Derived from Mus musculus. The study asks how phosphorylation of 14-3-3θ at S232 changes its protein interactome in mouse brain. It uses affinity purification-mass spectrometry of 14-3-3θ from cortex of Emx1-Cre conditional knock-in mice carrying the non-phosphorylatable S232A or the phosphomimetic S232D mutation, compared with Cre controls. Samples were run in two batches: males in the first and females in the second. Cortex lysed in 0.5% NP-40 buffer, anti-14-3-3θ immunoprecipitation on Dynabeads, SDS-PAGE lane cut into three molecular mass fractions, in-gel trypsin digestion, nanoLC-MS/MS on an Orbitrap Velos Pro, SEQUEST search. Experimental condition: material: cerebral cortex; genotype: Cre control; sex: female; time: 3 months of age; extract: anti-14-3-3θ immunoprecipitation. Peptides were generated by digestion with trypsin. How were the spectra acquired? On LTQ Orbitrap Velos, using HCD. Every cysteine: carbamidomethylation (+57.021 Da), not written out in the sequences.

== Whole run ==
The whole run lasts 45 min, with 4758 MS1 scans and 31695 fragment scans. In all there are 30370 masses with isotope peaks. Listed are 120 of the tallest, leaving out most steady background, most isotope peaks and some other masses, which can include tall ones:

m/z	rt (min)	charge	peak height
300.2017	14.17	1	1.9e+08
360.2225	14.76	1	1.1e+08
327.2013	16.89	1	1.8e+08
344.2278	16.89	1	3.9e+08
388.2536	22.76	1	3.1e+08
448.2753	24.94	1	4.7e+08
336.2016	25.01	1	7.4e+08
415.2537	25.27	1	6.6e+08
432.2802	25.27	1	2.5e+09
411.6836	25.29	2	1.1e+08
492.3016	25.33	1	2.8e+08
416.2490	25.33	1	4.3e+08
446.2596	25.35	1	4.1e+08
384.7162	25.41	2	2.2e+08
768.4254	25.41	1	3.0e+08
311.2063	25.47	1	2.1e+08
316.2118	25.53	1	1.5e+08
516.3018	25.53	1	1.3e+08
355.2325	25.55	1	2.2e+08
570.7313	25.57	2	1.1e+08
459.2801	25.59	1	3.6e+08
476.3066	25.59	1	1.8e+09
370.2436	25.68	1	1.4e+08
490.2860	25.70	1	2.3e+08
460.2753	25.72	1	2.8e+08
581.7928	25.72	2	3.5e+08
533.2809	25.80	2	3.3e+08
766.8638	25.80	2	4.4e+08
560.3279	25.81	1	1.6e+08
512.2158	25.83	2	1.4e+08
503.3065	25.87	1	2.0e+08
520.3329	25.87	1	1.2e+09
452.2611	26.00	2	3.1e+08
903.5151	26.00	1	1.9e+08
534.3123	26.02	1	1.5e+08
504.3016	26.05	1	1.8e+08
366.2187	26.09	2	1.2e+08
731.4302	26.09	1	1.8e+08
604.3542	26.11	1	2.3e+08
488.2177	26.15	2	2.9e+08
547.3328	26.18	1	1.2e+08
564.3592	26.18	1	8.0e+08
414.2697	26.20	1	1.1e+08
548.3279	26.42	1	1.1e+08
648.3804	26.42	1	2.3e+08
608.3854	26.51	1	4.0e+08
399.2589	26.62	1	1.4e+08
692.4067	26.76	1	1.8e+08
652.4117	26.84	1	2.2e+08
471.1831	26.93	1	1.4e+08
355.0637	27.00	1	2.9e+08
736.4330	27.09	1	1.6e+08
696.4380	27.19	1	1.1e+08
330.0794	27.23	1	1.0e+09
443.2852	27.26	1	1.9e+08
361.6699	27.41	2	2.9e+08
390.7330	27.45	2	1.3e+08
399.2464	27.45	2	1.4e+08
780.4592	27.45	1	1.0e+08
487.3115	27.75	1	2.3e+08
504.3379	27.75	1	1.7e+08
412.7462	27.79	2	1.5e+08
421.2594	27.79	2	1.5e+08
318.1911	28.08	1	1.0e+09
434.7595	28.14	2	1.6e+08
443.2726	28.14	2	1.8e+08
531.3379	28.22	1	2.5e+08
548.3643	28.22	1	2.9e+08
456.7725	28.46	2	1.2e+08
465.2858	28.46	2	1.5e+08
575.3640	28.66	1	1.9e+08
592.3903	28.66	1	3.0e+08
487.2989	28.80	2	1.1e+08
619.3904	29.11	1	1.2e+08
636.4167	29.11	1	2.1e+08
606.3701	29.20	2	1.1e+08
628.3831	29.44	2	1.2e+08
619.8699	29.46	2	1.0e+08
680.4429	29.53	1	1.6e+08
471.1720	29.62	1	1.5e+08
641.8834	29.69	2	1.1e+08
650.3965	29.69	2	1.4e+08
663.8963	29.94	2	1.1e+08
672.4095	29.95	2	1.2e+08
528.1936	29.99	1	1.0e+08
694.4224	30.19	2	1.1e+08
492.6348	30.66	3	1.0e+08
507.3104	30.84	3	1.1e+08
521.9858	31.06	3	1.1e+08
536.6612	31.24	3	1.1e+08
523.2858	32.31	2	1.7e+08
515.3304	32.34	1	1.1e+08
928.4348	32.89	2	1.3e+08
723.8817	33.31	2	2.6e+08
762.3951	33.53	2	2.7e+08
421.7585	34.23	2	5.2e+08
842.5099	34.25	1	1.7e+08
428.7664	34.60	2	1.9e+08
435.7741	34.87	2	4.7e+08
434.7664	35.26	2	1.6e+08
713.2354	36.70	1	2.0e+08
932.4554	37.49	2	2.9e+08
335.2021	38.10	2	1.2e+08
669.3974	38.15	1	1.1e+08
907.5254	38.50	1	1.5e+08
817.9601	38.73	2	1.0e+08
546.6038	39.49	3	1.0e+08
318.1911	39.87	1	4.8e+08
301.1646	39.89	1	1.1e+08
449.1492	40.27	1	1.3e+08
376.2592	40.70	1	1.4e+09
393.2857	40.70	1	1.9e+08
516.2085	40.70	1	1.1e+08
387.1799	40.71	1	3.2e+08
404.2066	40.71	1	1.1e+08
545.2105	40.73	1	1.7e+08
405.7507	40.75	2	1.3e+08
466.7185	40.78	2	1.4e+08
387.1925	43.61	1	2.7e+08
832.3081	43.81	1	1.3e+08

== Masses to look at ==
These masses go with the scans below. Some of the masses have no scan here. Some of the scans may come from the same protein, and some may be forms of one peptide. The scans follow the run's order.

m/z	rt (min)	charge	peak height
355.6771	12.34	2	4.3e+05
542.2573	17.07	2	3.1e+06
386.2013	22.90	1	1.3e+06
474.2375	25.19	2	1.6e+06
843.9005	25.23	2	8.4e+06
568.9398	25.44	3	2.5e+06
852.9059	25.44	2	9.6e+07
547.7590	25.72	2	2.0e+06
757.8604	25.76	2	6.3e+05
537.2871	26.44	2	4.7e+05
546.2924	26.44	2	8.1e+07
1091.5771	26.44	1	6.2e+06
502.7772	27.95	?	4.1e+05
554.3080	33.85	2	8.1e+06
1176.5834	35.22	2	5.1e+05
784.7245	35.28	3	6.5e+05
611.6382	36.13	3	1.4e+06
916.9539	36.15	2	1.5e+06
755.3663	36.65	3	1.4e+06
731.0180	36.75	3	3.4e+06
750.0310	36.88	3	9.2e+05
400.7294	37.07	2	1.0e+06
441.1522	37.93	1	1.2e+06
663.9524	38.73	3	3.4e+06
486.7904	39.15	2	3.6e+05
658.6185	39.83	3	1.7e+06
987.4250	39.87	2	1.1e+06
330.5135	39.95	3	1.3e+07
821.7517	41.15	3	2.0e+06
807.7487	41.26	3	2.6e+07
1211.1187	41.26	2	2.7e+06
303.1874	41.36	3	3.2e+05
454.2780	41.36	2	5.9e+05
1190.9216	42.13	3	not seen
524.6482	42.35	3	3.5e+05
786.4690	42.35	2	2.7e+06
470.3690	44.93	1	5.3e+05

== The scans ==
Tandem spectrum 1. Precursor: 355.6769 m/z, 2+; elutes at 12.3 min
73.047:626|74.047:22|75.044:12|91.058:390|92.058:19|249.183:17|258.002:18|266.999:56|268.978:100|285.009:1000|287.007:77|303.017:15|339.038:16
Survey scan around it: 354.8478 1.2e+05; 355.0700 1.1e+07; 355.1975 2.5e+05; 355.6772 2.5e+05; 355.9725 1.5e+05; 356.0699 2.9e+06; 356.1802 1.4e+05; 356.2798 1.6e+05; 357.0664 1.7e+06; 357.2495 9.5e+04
Best candidate: none found

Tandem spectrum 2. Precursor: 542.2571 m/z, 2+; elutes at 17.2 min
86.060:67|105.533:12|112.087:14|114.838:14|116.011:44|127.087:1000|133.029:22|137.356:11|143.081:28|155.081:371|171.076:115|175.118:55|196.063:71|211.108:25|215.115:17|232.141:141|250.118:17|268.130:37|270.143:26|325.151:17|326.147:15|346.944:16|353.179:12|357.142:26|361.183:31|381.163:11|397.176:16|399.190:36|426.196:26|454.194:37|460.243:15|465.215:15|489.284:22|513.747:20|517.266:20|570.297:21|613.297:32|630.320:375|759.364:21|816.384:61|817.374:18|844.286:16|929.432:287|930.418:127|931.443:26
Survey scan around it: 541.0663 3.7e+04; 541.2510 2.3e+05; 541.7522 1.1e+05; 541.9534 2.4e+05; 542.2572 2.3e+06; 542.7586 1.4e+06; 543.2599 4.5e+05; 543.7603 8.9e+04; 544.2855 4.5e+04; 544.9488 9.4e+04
Best candidate: GPP(ox)GEP(ox)GVEGR [75%]
Fragment assignments:
immonium R-17: 112.087
a2: 127.087
internal-P(ox)G-28: 143.081
b2: 155.081
internal-P(ox)G: 171.076
y1: 175.118
internal-PP(ox): 211.108
y2-17: 215.115
y2: 232.141
b3-18: 250.118
b3: 268.130
internal-P(ox)GV: 270.143
b4: 325.151
internal-GEP(ox)G: 357.142
y3: 361.183
internal-EP(ox)GV: 399.190
a5: 426.196
b5: 454.194
y9(2+): 465.215
y10(2+): 513.747
y6-17: 613.297
y6: 630.320
y7: 759.364
y8: 816.384
y9: 929.432

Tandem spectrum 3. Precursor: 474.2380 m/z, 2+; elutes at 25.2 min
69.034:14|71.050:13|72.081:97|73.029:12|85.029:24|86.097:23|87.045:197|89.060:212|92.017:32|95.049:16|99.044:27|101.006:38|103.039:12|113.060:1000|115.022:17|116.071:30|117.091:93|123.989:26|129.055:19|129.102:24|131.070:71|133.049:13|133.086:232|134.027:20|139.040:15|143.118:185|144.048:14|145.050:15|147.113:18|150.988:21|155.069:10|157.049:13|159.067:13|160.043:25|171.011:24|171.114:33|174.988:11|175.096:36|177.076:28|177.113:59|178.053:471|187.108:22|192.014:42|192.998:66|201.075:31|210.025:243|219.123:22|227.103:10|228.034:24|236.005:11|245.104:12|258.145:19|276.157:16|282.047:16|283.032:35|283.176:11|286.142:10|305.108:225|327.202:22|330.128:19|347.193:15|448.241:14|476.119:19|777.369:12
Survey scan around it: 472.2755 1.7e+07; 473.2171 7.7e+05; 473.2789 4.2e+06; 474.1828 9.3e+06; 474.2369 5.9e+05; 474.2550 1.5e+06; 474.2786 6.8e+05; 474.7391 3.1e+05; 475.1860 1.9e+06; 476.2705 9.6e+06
Best candidate: AVDAE(me)TAEK [35%]
Fragment assignments:
immonium V: 72.081
y1-18: 129.102
a2: 143.118
y1: 147.113
b2: 171.114
a3: 258.145
y2: 276.157
b3: 286.142
y3: 347.193
y4: 448.241
y7: 777.369

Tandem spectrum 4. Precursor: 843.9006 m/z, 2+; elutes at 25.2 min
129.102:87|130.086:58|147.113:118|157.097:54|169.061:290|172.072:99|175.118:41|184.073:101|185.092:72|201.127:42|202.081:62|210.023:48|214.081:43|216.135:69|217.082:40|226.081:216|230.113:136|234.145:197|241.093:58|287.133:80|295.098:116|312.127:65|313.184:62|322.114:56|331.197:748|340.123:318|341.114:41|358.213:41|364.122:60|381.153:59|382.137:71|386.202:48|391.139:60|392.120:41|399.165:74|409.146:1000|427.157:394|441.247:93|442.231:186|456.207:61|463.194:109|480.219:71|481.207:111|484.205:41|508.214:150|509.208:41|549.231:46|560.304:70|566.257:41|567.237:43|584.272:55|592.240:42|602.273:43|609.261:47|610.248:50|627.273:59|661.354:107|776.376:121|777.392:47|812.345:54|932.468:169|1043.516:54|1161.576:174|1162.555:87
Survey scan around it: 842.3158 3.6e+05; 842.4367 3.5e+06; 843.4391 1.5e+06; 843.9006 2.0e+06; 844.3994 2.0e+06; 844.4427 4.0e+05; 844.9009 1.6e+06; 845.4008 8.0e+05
Best candidate: AD(-h2o)GNSVTQGVDTTQPSK [90%]
Fragment assignments:
y1-18: 129.102
y1-17: 130.086
y1: 147.113
internal-GV: 157.097
b2: 169.061
internal-GN: 172.072
internal-NS-18: 184.073
internal-PS: 185.092
internal-NS: 202.081
y2-18: 216.135
internal-DT: 217.082
b3: 226.081
internal-TQ: 230.113
y2: 234.145
internal-TQG: 287.133
a4: 312.127
y3-18: 313.184
b4-18: 322.114
y3: 331.197
b4: 340.123
internal-VTQG: 386.202
a5: 399.165
b5-18: 409.146
b5: 427.157
y4-18: 441.247
y4-17: 442.231
b6-18: 508.214
y5: 560.304
b7-18: 609.261
b7-17: 610.248
b7: 627.273
y6: 661.354
y7: 776.376
y9: 932.468
y11: 1161.576

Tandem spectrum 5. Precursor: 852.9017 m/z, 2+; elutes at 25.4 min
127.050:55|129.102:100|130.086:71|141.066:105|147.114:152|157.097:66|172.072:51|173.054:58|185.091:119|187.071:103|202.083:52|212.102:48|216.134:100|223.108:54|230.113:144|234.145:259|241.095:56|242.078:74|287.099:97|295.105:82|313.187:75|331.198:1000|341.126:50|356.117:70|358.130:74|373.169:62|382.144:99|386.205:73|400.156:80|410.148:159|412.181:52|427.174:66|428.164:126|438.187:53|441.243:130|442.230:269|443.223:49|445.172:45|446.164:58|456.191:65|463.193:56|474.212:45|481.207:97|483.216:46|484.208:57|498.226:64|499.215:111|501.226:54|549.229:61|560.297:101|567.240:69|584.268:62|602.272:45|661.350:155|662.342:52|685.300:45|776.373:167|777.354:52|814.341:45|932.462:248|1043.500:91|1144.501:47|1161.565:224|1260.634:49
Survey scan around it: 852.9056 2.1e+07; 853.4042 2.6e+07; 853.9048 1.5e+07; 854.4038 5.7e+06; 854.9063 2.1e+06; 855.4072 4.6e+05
Against scan 4, the neutral mass is about 18.00 Da heavier. The peaks in common include scan 4's y1, y2, y3, y5, y6, y7, y9 and y11. Shifted by that mass: that scan's b4 to 358.130.
Best candidate: ADGNSVTQGVDTTQPSK [99%]
Fragment assignments:
y1-18: 129.102
y1-17: 130.086
y1: 147.114
internal-GV: 157.097
internal-GN: 172.072
internal-DG: 173.054
internal-PS: 185.091
b2: 187.071
internal-NS: 202.083
internal-TQ-18: 212.102
y2-18: 216.134
internal-TQ: 230.113
y2: 234.145
internal-DGN: 287.099
y3-18: 313.187
y3: 331.198
b4: 358.130
internal-GVDT: 373.169
internal-VTQG: 386.205
y4-18: 441.243
y4-17: 442.230
b5: 445.172
y5: 560.297
y6: 661.350
y7: 776.373
y9: 932.462
y10-17: 1043.500
y11: 1161.565
y12: 1260.634

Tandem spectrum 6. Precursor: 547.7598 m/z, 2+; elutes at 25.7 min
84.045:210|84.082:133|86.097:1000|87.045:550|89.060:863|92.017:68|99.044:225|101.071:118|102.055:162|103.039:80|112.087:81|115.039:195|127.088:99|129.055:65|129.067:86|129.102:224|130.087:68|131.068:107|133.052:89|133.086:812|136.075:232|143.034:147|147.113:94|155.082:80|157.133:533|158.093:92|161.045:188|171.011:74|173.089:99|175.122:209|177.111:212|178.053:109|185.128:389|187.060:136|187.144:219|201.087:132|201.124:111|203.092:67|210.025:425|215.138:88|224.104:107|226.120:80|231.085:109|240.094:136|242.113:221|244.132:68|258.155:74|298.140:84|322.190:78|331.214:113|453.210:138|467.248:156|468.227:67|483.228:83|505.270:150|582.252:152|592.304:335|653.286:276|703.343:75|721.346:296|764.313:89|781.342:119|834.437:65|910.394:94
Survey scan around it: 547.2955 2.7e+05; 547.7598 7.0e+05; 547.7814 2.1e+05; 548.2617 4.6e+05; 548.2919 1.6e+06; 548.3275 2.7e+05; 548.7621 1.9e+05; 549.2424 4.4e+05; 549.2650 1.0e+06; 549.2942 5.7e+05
Best candidate: LAEQAERYD [85%]
Fragment assignments:
immonium E-18: 84.045
immonium L/I: 86.097
immonium Q: 101.071
immonium E: 102.055
immonium R-17: 112.087
immonium Y: 136.075
a2: 157.133
b2: 185.128
y3: 453.210
y4: 582.252
y5: 653.286
y6-17: 764.313
y6: 781.342
y7: 910.394

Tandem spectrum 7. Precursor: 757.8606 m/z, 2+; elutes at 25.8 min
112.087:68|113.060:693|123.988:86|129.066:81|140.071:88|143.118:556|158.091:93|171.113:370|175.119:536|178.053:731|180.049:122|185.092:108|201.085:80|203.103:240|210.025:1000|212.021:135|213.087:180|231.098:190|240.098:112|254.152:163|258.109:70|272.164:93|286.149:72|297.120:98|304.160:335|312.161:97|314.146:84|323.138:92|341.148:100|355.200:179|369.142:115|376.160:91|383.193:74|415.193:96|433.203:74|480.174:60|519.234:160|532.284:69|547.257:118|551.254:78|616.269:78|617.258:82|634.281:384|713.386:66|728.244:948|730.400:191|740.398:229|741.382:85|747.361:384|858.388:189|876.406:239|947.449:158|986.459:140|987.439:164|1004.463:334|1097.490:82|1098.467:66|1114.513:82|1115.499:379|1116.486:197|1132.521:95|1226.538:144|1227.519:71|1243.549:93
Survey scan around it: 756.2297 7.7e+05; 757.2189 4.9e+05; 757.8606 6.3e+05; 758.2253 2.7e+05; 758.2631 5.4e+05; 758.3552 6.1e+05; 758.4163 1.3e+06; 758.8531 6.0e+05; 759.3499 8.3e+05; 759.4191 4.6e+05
Best candidate: AVTE(-h2o)QGAELSNEER [50%]; or AVT(-h2o)EQGAELSNEER [30%]
The fragments leave the site open.
Fragment assignments, assuming the first:
immonium R-17: 112.087
internal-GA: 129.066
a2: 143.118
y1-17: 158.091
b2: 171.113
y1: 175.119
internal-TE(-h2o)-28: 185.092
internal-TE(-h2o): 213.087
internal-E(-h2o)Q: 240.098
b3-18: 254.152
internal-GAE: 258.109
b3: 272.164
y2-18: 286.149
internal-E(-h2o)QG: 297.120
y2: 304.160
internal-TE(-h2o)Q-18: 323.138
internal-TE(-h2o)Q: 341.148
a4: 355.200
b4: 383.193
y3-18: 415.193
y3: 433.203
b6-17: 551.254
y5-18: 616.269
y5-17: 617.258
y5: 634.281
y6: 747.361
y7-18: 858.388
y7: 876.406
y8: 947.449
y9-18: 986.459
y9-17: 987.439
y9: 1004.463
y10-18: 1114.513
y10-17: 1115.499
y10: 1132.521
y11-17: 1226.538
y11: 1243.549

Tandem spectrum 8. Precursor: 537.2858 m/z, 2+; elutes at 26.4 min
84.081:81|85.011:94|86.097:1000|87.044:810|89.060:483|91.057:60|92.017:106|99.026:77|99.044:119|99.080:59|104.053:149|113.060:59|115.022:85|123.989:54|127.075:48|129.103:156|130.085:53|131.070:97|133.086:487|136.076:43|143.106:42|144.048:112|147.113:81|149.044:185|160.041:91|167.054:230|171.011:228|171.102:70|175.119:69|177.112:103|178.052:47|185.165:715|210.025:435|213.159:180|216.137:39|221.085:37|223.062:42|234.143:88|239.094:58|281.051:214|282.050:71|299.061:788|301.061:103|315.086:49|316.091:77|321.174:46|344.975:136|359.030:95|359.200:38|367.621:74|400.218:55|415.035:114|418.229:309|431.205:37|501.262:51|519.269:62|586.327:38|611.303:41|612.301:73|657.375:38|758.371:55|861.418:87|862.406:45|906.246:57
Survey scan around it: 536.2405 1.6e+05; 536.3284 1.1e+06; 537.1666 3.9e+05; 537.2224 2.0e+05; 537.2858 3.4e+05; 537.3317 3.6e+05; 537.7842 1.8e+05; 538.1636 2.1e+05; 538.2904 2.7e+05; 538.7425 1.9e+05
Best candidate: IVMTQT(-h2o)PSSK [65%]
Fragment assignments:
immonium K-17: 84.081
immonium L/I: 86.097
immonium M: 104.053
y1-18: 129.103
y1-17: 130.085
y1: 147.113
a2: 185.165
b2: 213.159
y2-18: 216.137
y2: 234.143
y3: 321.174
y4-18: 400.218
y4: 418.229
y8(2+): 431.205
y5: 501.262
y6-18: 611.303
y6-17: 612.301
y8: 861.418

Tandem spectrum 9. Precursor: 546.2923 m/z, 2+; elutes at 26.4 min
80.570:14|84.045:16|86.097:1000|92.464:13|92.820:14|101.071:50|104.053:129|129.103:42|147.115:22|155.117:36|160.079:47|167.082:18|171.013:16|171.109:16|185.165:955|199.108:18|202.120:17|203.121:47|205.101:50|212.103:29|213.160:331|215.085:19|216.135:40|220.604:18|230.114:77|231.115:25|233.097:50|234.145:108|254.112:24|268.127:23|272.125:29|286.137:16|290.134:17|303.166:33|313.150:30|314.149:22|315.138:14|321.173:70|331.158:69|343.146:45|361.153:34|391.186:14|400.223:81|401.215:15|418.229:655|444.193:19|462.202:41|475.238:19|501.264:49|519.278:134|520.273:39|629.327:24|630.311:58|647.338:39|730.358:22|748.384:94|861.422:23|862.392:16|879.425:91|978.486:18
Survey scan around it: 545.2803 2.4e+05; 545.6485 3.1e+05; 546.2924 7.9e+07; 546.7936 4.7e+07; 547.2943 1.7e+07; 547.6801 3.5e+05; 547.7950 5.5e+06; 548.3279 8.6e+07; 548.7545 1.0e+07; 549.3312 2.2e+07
Best candidate: IVMTQTPSSK [99%]
Fragment assignments:
immonium Q-17: 84.045
immonium L/I: 86.097
immonium Q: 101.071
immonium M: 104.053
y1-18: 129.103
y1: 147.115
a2: 185.165
internal-TP: 199.108
internal-TQ-28: 202.120
internal-VM-28: 203.121
internal-MT-28: 205.101
internal-TQ-18: 212.103
b2: 213.160
internal-MT-18: 215.085
y2-18: 216.135
internal-TQ: 230.114
internal-VM: 231.115
internal-MT: 233.097
y2: 234.145
internal-PSS-18: 254.112
internal-TPS-18: 268.127
internal-PSS: 272.125
internal-TPS: 286.137
y3-18: 303.166
internal-MTQ-18: 343.146
internal-MTQ: 361.153
y4-18: 400.223
y4: 418.229
internal-MTQT: 462.202
y5-18: 501.264
y5: 519.278
y6-18: 629.327
y6-17: 630.311
y6: 647.338
y7: 748.384
y8-18: 861.422
y8-17: 862.392
y8: 879.425
y9: 978.486

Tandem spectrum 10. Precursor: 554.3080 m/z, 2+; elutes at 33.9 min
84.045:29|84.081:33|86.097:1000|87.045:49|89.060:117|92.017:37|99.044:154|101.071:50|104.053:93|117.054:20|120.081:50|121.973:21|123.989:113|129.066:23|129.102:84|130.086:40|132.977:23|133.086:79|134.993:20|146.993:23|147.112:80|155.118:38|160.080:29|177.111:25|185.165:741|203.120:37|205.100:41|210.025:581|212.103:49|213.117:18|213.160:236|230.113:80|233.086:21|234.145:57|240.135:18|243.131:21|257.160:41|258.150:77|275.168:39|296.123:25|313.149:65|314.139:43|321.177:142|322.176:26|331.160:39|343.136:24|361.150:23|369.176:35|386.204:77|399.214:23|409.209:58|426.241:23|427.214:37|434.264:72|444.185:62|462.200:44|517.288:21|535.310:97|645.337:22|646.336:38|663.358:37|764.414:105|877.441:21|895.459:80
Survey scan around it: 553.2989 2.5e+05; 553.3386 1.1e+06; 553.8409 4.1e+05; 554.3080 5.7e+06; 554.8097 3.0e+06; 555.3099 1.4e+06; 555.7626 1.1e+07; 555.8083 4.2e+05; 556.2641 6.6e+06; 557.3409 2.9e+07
Best candidate: IVMTQTLSSK [75%]
Fragment assignments:
immonium Q-17: 84.045
immonium K-17: 84.081
immonium L/I: 86.097
immonium Q: 101.071
immonium M: 104.053
y1-18: 129.102
y1-17: 130.086
y1: 147.112
a2: 185.165
internal-TQ-18: 212.103
b2: 213.160
internal-TQ: 230.113
y2: 234.145
internal-TQT-18: 313.149
y3: 321.177
internal-TQT: 331.160
y4: 434.264
internal-MTQT: 462.200
y5: 535.310
y6-17: 646.336
y6: 663.358
y7: 764.414
y8-18: 877.441
y8: 895.459

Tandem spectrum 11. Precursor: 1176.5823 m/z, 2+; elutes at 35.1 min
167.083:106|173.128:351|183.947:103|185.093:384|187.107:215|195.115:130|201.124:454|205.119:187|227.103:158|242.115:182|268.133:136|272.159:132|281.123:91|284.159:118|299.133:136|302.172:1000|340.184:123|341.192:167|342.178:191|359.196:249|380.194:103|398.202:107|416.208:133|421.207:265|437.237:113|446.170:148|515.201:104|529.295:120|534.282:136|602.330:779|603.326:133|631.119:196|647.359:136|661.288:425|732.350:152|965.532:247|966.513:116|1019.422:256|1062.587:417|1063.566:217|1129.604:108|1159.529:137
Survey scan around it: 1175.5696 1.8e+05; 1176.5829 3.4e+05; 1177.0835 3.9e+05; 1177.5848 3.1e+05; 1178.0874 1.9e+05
Best candidate: TVAPSTCSKPTCPPPELLGGPSV [90%]
Fragment assignments:
internal-PS-18: 167.083
a2: 173.128
internal-PS: 185.093
y2-18: 187.107
internal-PP: 195.115
b2: 201.124
y2: 205.119
internal-PE: 227.103
internal-GPS: 242.115
b3: 272.159
y3-18: 284.159
internal-GGPS: 299.133
y3: 302.172
y4: 359.196
y5-18: 398.202
internal-PPPE: 421.207
internal-PPEL: 437.237
internal-PSTC: 446.170
y6: 529.295
y10: 965.532
y11: 1062.587

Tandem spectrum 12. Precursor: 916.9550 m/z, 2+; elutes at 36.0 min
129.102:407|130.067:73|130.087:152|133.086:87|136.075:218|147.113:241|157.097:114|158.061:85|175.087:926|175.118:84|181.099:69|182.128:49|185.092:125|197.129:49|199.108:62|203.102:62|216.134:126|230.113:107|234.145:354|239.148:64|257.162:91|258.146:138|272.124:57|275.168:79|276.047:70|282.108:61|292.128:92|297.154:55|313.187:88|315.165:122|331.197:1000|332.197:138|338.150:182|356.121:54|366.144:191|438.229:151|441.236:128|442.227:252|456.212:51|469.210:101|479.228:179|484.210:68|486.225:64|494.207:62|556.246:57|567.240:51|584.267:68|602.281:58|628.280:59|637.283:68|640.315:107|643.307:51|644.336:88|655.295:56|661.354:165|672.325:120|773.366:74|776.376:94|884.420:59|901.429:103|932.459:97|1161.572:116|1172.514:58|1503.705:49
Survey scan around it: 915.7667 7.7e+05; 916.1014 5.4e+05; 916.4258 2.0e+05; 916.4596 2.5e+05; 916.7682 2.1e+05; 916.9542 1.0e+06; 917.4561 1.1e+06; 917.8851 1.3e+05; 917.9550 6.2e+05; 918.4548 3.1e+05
Compared with scan 5, the neutral mass is about 128.11 Da heavier. Shared peaks include scan 5's y1, y2, y3, y6, y7, y9 and y11. Shifted by that mass: that scan's b4 to 486.225 (b5 here).
Best candidate: KADGNSVTQGVDTTQPSK [99%]
Fragment assignments:
y1-18: 129.102
y1-17: 130.087
y1: 147.113
internal-GV: 157.097
b2-18: 182.128
internal-PS: 185.092
internal-TT: 203.102
y2-18: 216.134
internal-TQ: 230.113
y2: 234.145
internal-GVD: 272.124
b3-18: 297.154
y3-18: 313.187
b3: 315.165
y3: 331.197
y4-17: 442.227
b5-17: 469.210
b5: 486.225
b6-17: 556.246
y6-17: 644.336
b7-17: 655.295
y6: 661.354
b7: 672.325
b8: 773.366
y7: 776.376
b9-17: 884.420
b9: 901.429
y9: 932.459
y11: 1161.572

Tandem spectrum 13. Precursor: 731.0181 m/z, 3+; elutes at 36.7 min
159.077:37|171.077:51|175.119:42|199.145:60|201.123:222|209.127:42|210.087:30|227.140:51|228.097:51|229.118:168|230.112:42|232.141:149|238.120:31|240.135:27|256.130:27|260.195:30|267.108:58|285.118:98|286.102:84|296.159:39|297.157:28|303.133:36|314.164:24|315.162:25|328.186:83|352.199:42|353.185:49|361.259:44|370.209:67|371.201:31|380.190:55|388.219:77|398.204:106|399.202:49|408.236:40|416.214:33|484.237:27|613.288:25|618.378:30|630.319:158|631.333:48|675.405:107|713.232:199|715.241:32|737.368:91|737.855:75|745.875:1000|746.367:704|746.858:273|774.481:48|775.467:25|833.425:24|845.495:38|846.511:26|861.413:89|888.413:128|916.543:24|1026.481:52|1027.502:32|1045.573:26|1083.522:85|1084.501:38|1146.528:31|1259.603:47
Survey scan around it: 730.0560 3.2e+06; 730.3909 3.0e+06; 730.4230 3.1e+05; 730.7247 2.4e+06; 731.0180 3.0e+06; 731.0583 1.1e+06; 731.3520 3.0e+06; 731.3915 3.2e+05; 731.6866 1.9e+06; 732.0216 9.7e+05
Best candidate: GTSGLP(ox)GDPGPRGPP(ox)GEP(ox)GVEGR [35%]
Fragment assignments:
b2: 159.077
y1: 175.119
b3-18: 228.097
y2: 232.141
b4-18: 285.118
internal-P(ox)GD: 286.102
b4: 303.133
y7(2+): 380.190
a5: 388.219
b5-18: 398.204
internal-PGPR: 408.236
b5: 416.214
y6-17: 613.288
y6: 630.319
y15-17(2+): 737.368
y15(2+): 745.875
y18(2+): 888.413
y10: 1026.481
y11: 1083.522

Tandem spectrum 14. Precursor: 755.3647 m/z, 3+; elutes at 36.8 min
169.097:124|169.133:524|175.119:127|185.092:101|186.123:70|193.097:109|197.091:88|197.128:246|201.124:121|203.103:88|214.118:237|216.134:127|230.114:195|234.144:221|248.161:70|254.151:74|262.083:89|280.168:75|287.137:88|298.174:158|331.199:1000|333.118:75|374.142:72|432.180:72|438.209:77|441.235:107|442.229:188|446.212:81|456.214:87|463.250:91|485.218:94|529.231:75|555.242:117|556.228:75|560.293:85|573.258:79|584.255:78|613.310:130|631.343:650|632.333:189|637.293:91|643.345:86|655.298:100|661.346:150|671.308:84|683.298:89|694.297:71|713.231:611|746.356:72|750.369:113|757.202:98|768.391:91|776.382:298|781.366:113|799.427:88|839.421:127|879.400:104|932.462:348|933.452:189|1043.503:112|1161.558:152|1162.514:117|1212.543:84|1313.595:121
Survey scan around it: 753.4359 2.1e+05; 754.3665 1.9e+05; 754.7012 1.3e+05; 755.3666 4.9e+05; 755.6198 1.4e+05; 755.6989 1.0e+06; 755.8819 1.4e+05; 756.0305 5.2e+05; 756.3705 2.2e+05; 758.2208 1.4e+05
Against scan 12, the neutral mass is about 431.18 Da heavier. Recurring here: scan 12's y2, y3, y6, y7, y9 and y11. Shifted by that mass: scan 12's b3 to 746.356 (b6 here).
Best candidate: VNW(diox)KADGNSVTQGVDTTQPSK [85%]
Fragment assignments:
a2: 186.123
b2-17: 197.091
b2: 214.118
y2-18: 216.134
y2: 234.144
internal-TQG: 287.137
y3: 331.199
b3: 432.180
y4-17: 442.229
b4: 560.293
b5-18: 613.310
y6-18: 643.345
y6: 661.346
b6: 746.356
y7: 776.382
y9: 932.462
y10-17: 1043.503
y11: 1161.558

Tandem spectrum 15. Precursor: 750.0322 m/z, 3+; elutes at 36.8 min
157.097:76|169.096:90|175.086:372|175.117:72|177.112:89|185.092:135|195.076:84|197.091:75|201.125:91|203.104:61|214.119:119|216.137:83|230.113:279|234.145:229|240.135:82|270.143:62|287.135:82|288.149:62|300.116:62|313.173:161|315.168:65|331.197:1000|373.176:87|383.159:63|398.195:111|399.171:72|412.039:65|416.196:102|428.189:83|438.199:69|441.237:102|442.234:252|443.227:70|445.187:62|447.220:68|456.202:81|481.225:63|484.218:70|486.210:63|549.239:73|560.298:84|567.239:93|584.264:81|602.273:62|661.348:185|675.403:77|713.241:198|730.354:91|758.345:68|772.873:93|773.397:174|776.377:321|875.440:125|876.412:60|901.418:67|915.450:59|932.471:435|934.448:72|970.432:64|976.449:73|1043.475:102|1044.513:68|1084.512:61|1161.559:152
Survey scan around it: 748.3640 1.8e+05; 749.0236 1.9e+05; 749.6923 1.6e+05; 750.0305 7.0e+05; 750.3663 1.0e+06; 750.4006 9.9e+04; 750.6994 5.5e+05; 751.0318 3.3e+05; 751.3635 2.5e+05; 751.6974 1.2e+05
Compared with scan 14, the neutral mass is about 16.00 Da lighter. Recurring here: that scan's b2, y2, y3, y6, y7, y9 and y11. Shifted by that mass: scan 14's b6 to 730.354.
Best candidate: VNW(ox)KADGNSVTQGVDTTQPSK [70%]
Fragment assignments:
y3-18(2+): 157.097
internal-PS: 185.092
b2-17: 197.091
internal-VT: 201.125
internal-TT: 203.104
b2: 214.119
y2-18: 216.137
internal-TQ: 230.113
y2: 234.145
internal-TQG: 287.135
internal-KAD: 315.168
y3: 331.197
b3-17: 399.171
b3: 416.196
y4-17: 442.234
b9-17(2+): 486.210
y5: 560.298
y6: 661.348
b6: 730.354
y7: 776.377
y8: 875.440
b8: 901.418
y9-17: 915.450
y9: 932.471
b9-18: 970.432
y11: 1161.559

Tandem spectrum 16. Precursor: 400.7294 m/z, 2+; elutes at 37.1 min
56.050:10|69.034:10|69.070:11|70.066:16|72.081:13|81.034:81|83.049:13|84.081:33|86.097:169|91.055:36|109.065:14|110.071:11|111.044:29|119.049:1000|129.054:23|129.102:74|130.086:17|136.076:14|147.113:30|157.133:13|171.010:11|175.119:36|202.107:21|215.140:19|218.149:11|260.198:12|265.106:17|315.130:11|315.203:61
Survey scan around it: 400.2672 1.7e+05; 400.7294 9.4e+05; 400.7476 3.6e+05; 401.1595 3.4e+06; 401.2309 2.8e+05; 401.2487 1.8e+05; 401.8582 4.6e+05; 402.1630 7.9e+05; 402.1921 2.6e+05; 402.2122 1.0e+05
Best candidate: IEKDPAK [25%]
Fragment assignments:
immonium P: 70.066
immonium K-17: 84.081
immonium L/I: 86.097
y1-18: 129.102
y1-17: 130.086
y1: 147.113
a2: 215.140
y2: 218.149
y3: 315.203

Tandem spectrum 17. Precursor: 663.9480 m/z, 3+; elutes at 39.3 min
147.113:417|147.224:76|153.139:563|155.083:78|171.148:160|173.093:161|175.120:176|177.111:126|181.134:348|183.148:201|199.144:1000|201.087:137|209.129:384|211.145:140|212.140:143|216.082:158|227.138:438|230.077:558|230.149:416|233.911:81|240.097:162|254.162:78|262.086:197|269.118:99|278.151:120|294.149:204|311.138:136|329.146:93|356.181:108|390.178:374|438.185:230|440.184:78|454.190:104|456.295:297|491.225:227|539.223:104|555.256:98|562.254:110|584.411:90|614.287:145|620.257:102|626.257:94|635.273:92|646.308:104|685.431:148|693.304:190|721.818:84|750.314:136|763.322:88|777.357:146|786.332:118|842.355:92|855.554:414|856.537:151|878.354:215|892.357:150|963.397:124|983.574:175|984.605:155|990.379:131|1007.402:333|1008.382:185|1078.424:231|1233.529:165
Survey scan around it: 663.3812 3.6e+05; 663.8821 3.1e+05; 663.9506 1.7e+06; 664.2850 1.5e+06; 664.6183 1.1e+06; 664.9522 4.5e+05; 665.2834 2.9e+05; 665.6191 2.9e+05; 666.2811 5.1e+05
Best candidate: (ac)-LAEQAERYDDM(ox)ATCMK [35%]
Fragment assignments:
y1: 147.113
a2: 199.144
b2-18: 209.129
b2: 227.138
y2: 278.151
internal-AEQ: 329.146
b3: 356.181
y3: 438.185
y4: 539.223
y6-64: 693.304
b10: 1233.529

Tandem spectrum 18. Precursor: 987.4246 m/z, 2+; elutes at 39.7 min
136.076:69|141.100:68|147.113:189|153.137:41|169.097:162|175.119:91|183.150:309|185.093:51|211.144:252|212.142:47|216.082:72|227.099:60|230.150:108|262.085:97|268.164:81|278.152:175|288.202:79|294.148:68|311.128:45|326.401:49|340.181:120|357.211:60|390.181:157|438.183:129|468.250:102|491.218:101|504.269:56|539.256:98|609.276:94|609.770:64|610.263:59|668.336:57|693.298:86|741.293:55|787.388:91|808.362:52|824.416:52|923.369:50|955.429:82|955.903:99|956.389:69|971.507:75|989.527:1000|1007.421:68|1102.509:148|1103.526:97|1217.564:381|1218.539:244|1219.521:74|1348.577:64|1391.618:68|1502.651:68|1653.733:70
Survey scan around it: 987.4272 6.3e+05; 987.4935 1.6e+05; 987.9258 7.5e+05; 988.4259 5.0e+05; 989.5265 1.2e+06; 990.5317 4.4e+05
Best candidate: (+26)-LAEQAERYDDM(ox)ATCMK [85%]
Fragment assignments:
immonium Y: 136.076
y1: 147.113
a2: 183.150
b2: 211.144
y2: 278.152
b3: 340.181
y3: 438.183
b4: 468.250
b10(2+): 609.276
y5: 610.263
b6: 668.336
b7: 824.416
parent-64(2+): 955.429
b9: 1102.509
b10: 1217.564

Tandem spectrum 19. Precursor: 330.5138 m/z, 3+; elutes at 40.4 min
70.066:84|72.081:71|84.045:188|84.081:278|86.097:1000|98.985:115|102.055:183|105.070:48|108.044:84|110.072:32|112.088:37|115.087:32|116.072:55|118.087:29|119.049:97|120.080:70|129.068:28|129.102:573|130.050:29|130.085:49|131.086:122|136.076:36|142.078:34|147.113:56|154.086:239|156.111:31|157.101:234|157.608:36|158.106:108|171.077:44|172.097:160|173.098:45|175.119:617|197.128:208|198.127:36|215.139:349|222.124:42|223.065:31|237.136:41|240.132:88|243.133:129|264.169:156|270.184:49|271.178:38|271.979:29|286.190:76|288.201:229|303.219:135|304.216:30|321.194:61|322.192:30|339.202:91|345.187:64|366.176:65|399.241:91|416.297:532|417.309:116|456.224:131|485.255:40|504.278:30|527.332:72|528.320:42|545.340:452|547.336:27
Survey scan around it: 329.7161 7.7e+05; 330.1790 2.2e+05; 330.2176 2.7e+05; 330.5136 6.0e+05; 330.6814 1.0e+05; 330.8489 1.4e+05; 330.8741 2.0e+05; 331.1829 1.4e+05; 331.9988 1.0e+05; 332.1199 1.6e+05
Best candidate: TDLDELRK [80%]
Fragment assignments:
immonium E-18: 84.045
immonium K-17: 84.081
immonium L/I: 86.097
immonium E: 102.055
immonium R-17: 112.088
y1-18: 129.102
y1-17: 130.085
y1: 147.113
y4-18(2+): 264.169
y2-17: 286.190
y2: 303.219
y3: 416.297
y4-18: 527.332
y4-17: 528.320
y4: 545.340

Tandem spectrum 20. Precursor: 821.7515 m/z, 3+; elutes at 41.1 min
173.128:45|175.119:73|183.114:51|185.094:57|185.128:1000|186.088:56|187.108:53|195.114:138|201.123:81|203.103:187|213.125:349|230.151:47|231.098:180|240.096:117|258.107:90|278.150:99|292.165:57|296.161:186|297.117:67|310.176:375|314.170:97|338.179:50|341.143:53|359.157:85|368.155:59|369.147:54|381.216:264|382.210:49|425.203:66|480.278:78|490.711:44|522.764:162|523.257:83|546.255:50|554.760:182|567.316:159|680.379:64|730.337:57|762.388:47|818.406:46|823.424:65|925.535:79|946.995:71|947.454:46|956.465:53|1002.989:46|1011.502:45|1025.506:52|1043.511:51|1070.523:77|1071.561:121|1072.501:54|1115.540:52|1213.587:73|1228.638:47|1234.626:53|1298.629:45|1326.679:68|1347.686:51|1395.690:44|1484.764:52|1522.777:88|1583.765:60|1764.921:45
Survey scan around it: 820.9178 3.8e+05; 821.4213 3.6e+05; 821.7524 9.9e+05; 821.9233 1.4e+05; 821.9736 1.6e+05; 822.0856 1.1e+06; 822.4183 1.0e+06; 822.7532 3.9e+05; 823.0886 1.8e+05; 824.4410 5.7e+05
Best candidate: (ac)-AVTEQGAELSNEERNLLSVAYK [40%]
Fragment assignments:
internal-VT-28: 173.128
internal-VT-18: 183.114
a2: 185.128
internal-QG: 186.088
internal-SV: 187.108
b2-18: 195.114
internal-VT: 201.123
internal-TE-28: 203.103
b2: 213.125
internal-TE: 231.098
internal-EQ-18: 240.096
internal-EQ: 258.107
y2-18: 292.165
b3-18: 296.161
y2: 310.176
b3: 314.170
internal-TEQ: 359.157
y3: 381.216
b4-18: 425.203
y4: 480.278
y5: 567.316
y17(2+): 946.995
y13: 1522.777
y15: 1764.921

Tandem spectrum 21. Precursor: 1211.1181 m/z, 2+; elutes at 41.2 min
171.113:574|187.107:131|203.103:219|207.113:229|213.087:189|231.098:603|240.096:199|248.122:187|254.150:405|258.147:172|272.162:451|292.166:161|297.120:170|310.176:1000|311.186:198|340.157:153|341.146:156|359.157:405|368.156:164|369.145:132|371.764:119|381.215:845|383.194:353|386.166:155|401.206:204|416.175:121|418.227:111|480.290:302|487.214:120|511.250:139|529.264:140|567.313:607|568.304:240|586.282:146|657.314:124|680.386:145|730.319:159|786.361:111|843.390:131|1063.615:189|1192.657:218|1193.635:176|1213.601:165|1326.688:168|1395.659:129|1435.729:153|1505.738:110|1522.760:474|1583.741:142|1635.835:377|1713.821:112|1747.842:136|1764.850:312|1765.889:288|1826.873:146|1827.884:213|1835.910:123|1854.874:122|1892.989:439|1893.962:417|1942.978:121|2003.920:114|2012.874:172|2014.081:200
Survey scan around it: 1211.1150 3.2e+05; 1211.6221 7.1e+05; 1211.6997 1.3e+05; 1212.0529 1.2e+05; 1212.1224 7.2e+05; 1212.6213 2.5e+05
Best candidate: AVTEQGAELSNEERNLLSVAYK [99%]
Fragment assignments:
b2: 171.113
internal-SV: 187.107
internal-TE-28: 203.103
internal-TE-18: 213.087
internal-TE: 231.098
b3-18: 254.150
internal-SVA: 258.147
b3: 272.162
y2-18: 292.166
y2: 310.176
internal-TEQ-18: 341.146
internal-TEQ: 359.157
y3: 381.215
b4-18: 383.194
internal-EQGA: 386.166
b4: 401.206
internal-TEQG: 416.175
y4: 480.290
b5-18: 511.250
b5: 529.264
y5: 567.313
b6: 586.282
b7: 657.314
y6: 680.386
b8: 786.361
y9: 1063.615
y10: 1192.657
y12: 1435.729
y13-17: 1505.738
y13: 1522.760
y17: 1892.989

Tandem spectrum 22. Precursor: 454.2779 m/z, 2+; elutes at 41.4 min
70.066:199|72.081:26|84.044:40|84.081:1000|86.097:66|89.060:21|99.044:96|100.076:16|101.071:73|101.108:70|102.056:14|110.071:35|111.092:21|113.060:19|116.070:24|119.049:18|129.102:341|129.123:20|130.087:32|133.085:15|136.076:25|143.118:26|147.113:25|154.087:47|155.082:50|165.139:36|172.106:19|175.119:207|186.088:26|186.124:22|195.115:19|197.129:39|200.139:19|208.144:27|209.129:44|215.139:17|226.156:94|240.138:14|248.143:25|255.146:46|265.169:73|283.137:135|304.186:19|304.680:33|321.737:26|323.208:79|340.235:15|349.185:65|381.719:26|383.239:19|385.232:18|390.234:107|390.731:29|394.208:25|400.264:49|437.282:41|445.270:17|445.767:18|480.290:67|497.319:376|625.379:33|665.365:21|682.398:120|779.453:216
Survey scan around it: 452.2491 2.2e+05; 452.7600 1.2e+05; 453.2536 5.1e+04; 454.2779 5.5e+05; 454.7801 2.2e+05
Best candidate: KPGQPPKR [99%]
Fragment assignments:
immonium P: 70.066
immonium Q-17: 84.044
immonium K-17: 84.081
immonium Q: 101.071
a1: 101.108
internal-PG: 155.082
y1: 175.119
internal-GQ: 186.088
internal-PP: 195.115
b2-18: 208.144
b2-17: 209.129
b2: 226.156
b3-18: 265.169
y5-17(2+): 304.680
internal-PPK: 323.208
y7-17(2+): 381.719
y3-17: 383.239
y7(2+): 390.234
b4-17: 394.208
y3: 400.264
parent-18(2+): 445.270
parent-17(2+): 445.767
y4-17: 480.290
y4: 497.319
y5: 625.379
y6: 682.398
y7: 779.453

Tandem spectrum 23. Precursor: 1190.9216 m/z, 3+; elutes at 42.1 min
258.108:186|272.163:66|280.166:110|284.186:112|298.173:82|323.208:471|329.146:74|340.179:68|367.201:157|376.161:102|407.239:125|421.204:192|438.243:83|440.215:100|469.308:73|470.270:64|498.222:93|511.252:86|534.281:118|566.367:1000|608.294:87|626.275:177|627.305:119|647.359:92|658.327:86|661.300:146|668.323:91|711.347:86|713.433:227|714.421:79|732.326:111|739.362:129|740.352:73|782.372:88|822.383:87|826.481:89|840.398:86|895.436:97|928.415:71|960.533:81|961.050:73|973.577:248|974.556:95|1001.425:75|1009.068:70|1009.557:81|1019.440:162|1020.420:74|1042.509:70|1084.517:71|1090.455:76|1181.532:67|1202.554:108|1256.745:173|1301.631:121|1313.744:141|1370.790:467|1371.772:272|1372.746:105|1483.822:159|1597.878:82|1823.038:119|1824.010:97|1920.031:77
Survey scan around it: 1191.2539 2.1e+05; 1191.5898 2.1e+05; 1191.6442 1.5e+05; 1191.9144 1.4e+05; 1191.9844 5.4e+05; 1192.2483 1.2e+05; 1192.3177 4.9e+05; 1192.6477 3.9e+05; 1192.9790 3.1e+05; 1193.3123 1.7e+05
Best candidate: RVESKYGPPCPPCPAPEFEGGPSVFLFPPKPK with an M+2 precursor [60%]
Fragment assignments:
internal-PPK: 323.208
y4: 469.308
y5: 566.367
b11-18(2+): 627.305
y6: 713.433
b15-17(2+): 840.398
y8: 973.577
y11: 1256.745
y12: 1313.744
y13: 1370.790

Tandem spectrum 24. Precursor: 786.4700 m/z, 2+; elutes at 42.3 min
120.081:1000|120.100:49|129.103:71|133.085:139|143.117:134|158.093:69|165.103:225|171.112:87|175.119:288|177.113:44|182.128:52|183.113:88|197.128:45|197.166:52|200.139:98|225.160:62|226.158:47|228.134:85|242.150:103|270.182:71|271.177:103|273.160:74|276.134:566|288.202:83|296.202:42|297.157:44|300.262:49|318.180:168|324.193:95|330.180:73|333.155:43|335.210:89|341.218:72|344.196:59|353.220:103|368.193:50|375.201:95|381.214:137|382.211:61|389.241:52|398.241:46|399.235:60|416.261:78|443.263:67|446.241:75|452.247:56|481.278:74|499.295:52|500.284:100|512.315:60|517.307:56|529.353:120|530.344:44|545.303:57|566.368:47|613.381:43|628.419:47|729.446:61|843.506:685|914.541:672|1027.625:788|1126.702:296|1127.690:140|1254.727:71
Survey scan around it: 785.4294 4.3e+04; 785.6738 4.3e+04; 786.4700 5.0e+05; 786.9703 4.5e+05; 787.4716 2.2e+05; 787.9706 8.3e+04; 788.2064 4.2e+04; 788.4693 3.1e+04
Best candidate: GLFQVLAGGTVLQLR [99%]
Fragment assignments:
immonium F: 120.081
a2: 143.117
y1-17: 158.093
b2: 171.112
y1: 175.119
internal-QV-28: 200.139
internal-QV: 228.134
internal-LQ: 242.150
y2-17: 271.177
internal-FQ: 276.134
y2: 288.202
b3: 318.180
internal-QVL: 341.218
internal-FQV: 375.201
y3-17: 399.235
y3: 416.261
b4: 446.241
y4-17: 512.315
y4: 529.353
b5: 545.303
y5: 628.419
y8: 843.506
y9: 914.541
y10: 1027.625
y11: 1126.702

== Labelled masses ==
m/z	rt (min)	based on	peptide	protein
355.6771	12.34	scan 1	unlabelled	-
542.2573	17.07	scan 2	GPP(ox)GEP(ox)GVEGR (uncertain)	C1qc, if the peptide is right
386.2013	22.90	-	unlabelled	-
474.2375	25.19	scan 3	AVDAE(me)TAEK (only a guess)	spg of Streptococcus sp., a contaminant, if the peptide is right
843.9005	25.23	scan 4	AD(-h2o)GNSVTQGVDTTQPSK	-
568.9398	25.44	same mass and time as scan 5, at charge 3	ADGNSVTQGVDTTQPSK	-
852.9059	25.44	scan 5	ADGNSVTQGVDTTQPSK	-
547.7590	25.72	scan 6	LAEQAERYD	Ywhaq (or a close relative)
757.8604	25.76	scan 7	AVTE(-h2o)QGAELSNEER (site uncertain)	Ywhaq
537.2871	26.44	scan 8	IVMTQT(-h2o)PSSK (uncertain)	-
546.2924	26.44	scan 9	IVMTQTPSSK	-
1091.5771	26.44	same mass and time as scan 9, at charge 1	IVMTQTPSSK	-
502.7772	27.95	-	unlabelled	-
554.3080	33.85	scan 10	IVMTQTLSSK (uncertain)	-
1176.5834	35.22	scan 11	TVAPSTCSKPTCPPPELLGGPSV	-
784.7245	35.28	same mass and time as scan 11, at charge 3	TVAPSTCSKPTCPPPELLGGPSV	-
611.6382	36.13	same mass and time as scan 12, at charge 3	KADGNSVTQGVDTTQPSK	-
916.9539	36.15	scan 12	KADGNSVTQGVDTTQPSK	-
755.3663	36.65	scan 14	VNW(diox)KADGNSVTQGVDTTQPSK	-
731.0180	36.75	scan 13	GTSGLP(ox)GDPGPRGPP(ox)GEP(ox)GVEGR (only a guess)	C1qc, if the peptide is right
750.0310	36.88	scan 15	VNW(ox)KADGNSVTQGVDTTQPSK (uncertain)	-
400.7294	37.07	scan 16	IEKDPAK (only a guess)	C1qa, if the peptide is right
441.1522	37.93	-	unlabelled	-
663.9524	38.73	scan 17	(ac)-LAEQAERYDDM(ox)ATCMK (only a guess)	Ywhaq, if the peptide is right
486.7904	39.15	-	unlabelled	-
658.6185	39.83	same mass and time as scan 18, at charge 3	(+26)-LAEQAERYDDM(ox)ATCMK	Ywhaq
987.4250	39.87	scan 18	(+26)-LAEQAERYDDM(ox)ATCMK	Ywhaq
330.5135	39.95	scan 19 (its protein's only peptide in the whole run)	TDLDELRK (uncertain)	Tbc1d22b, if the peptide is right (rests on one peptide)
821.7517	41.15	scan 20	(ac)-AVTEQGAELSNEERNLLSVAYK (only a guess)	Ywhaq, if the peptide is right
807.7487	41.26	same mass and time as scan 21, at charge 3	AVTEQGAELSNEERNLLSVAYK	Ywhaq
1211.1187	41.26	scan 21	AVTEQGAELSNEERNLLSVAYK	Ywhaq
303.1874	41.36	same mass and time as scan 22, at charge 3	KPGQPPKR	-
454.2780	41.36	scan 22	KPGQPPKR	-
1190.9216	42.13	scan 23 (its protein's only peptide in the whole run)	RVESKYGPPCPPCPAPEFEGGPSVFLFPPKPK with an M+2 precursor (uncertain)	Anti-lox-1 15C4 heavy chain (A0A097PUG1), if the peptide is right (rests on one peptide)
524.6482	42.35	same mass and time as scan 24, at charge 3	GLFQVLAGGTVLQLR	C1qa
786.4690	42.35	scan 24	GLFQVLAGGTVLQLR	C1qa
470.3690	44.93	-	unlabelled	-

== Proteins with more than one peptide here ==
- Scans 6, 7, 18 and 21: 4 peptides of 14-3-3 protein theta (Ywhaq, P68254). These scans cover residues 12-49 of its 245 residues. 1 of the peptides could also come from a close relative. Scans 17 and 20 may belong here too.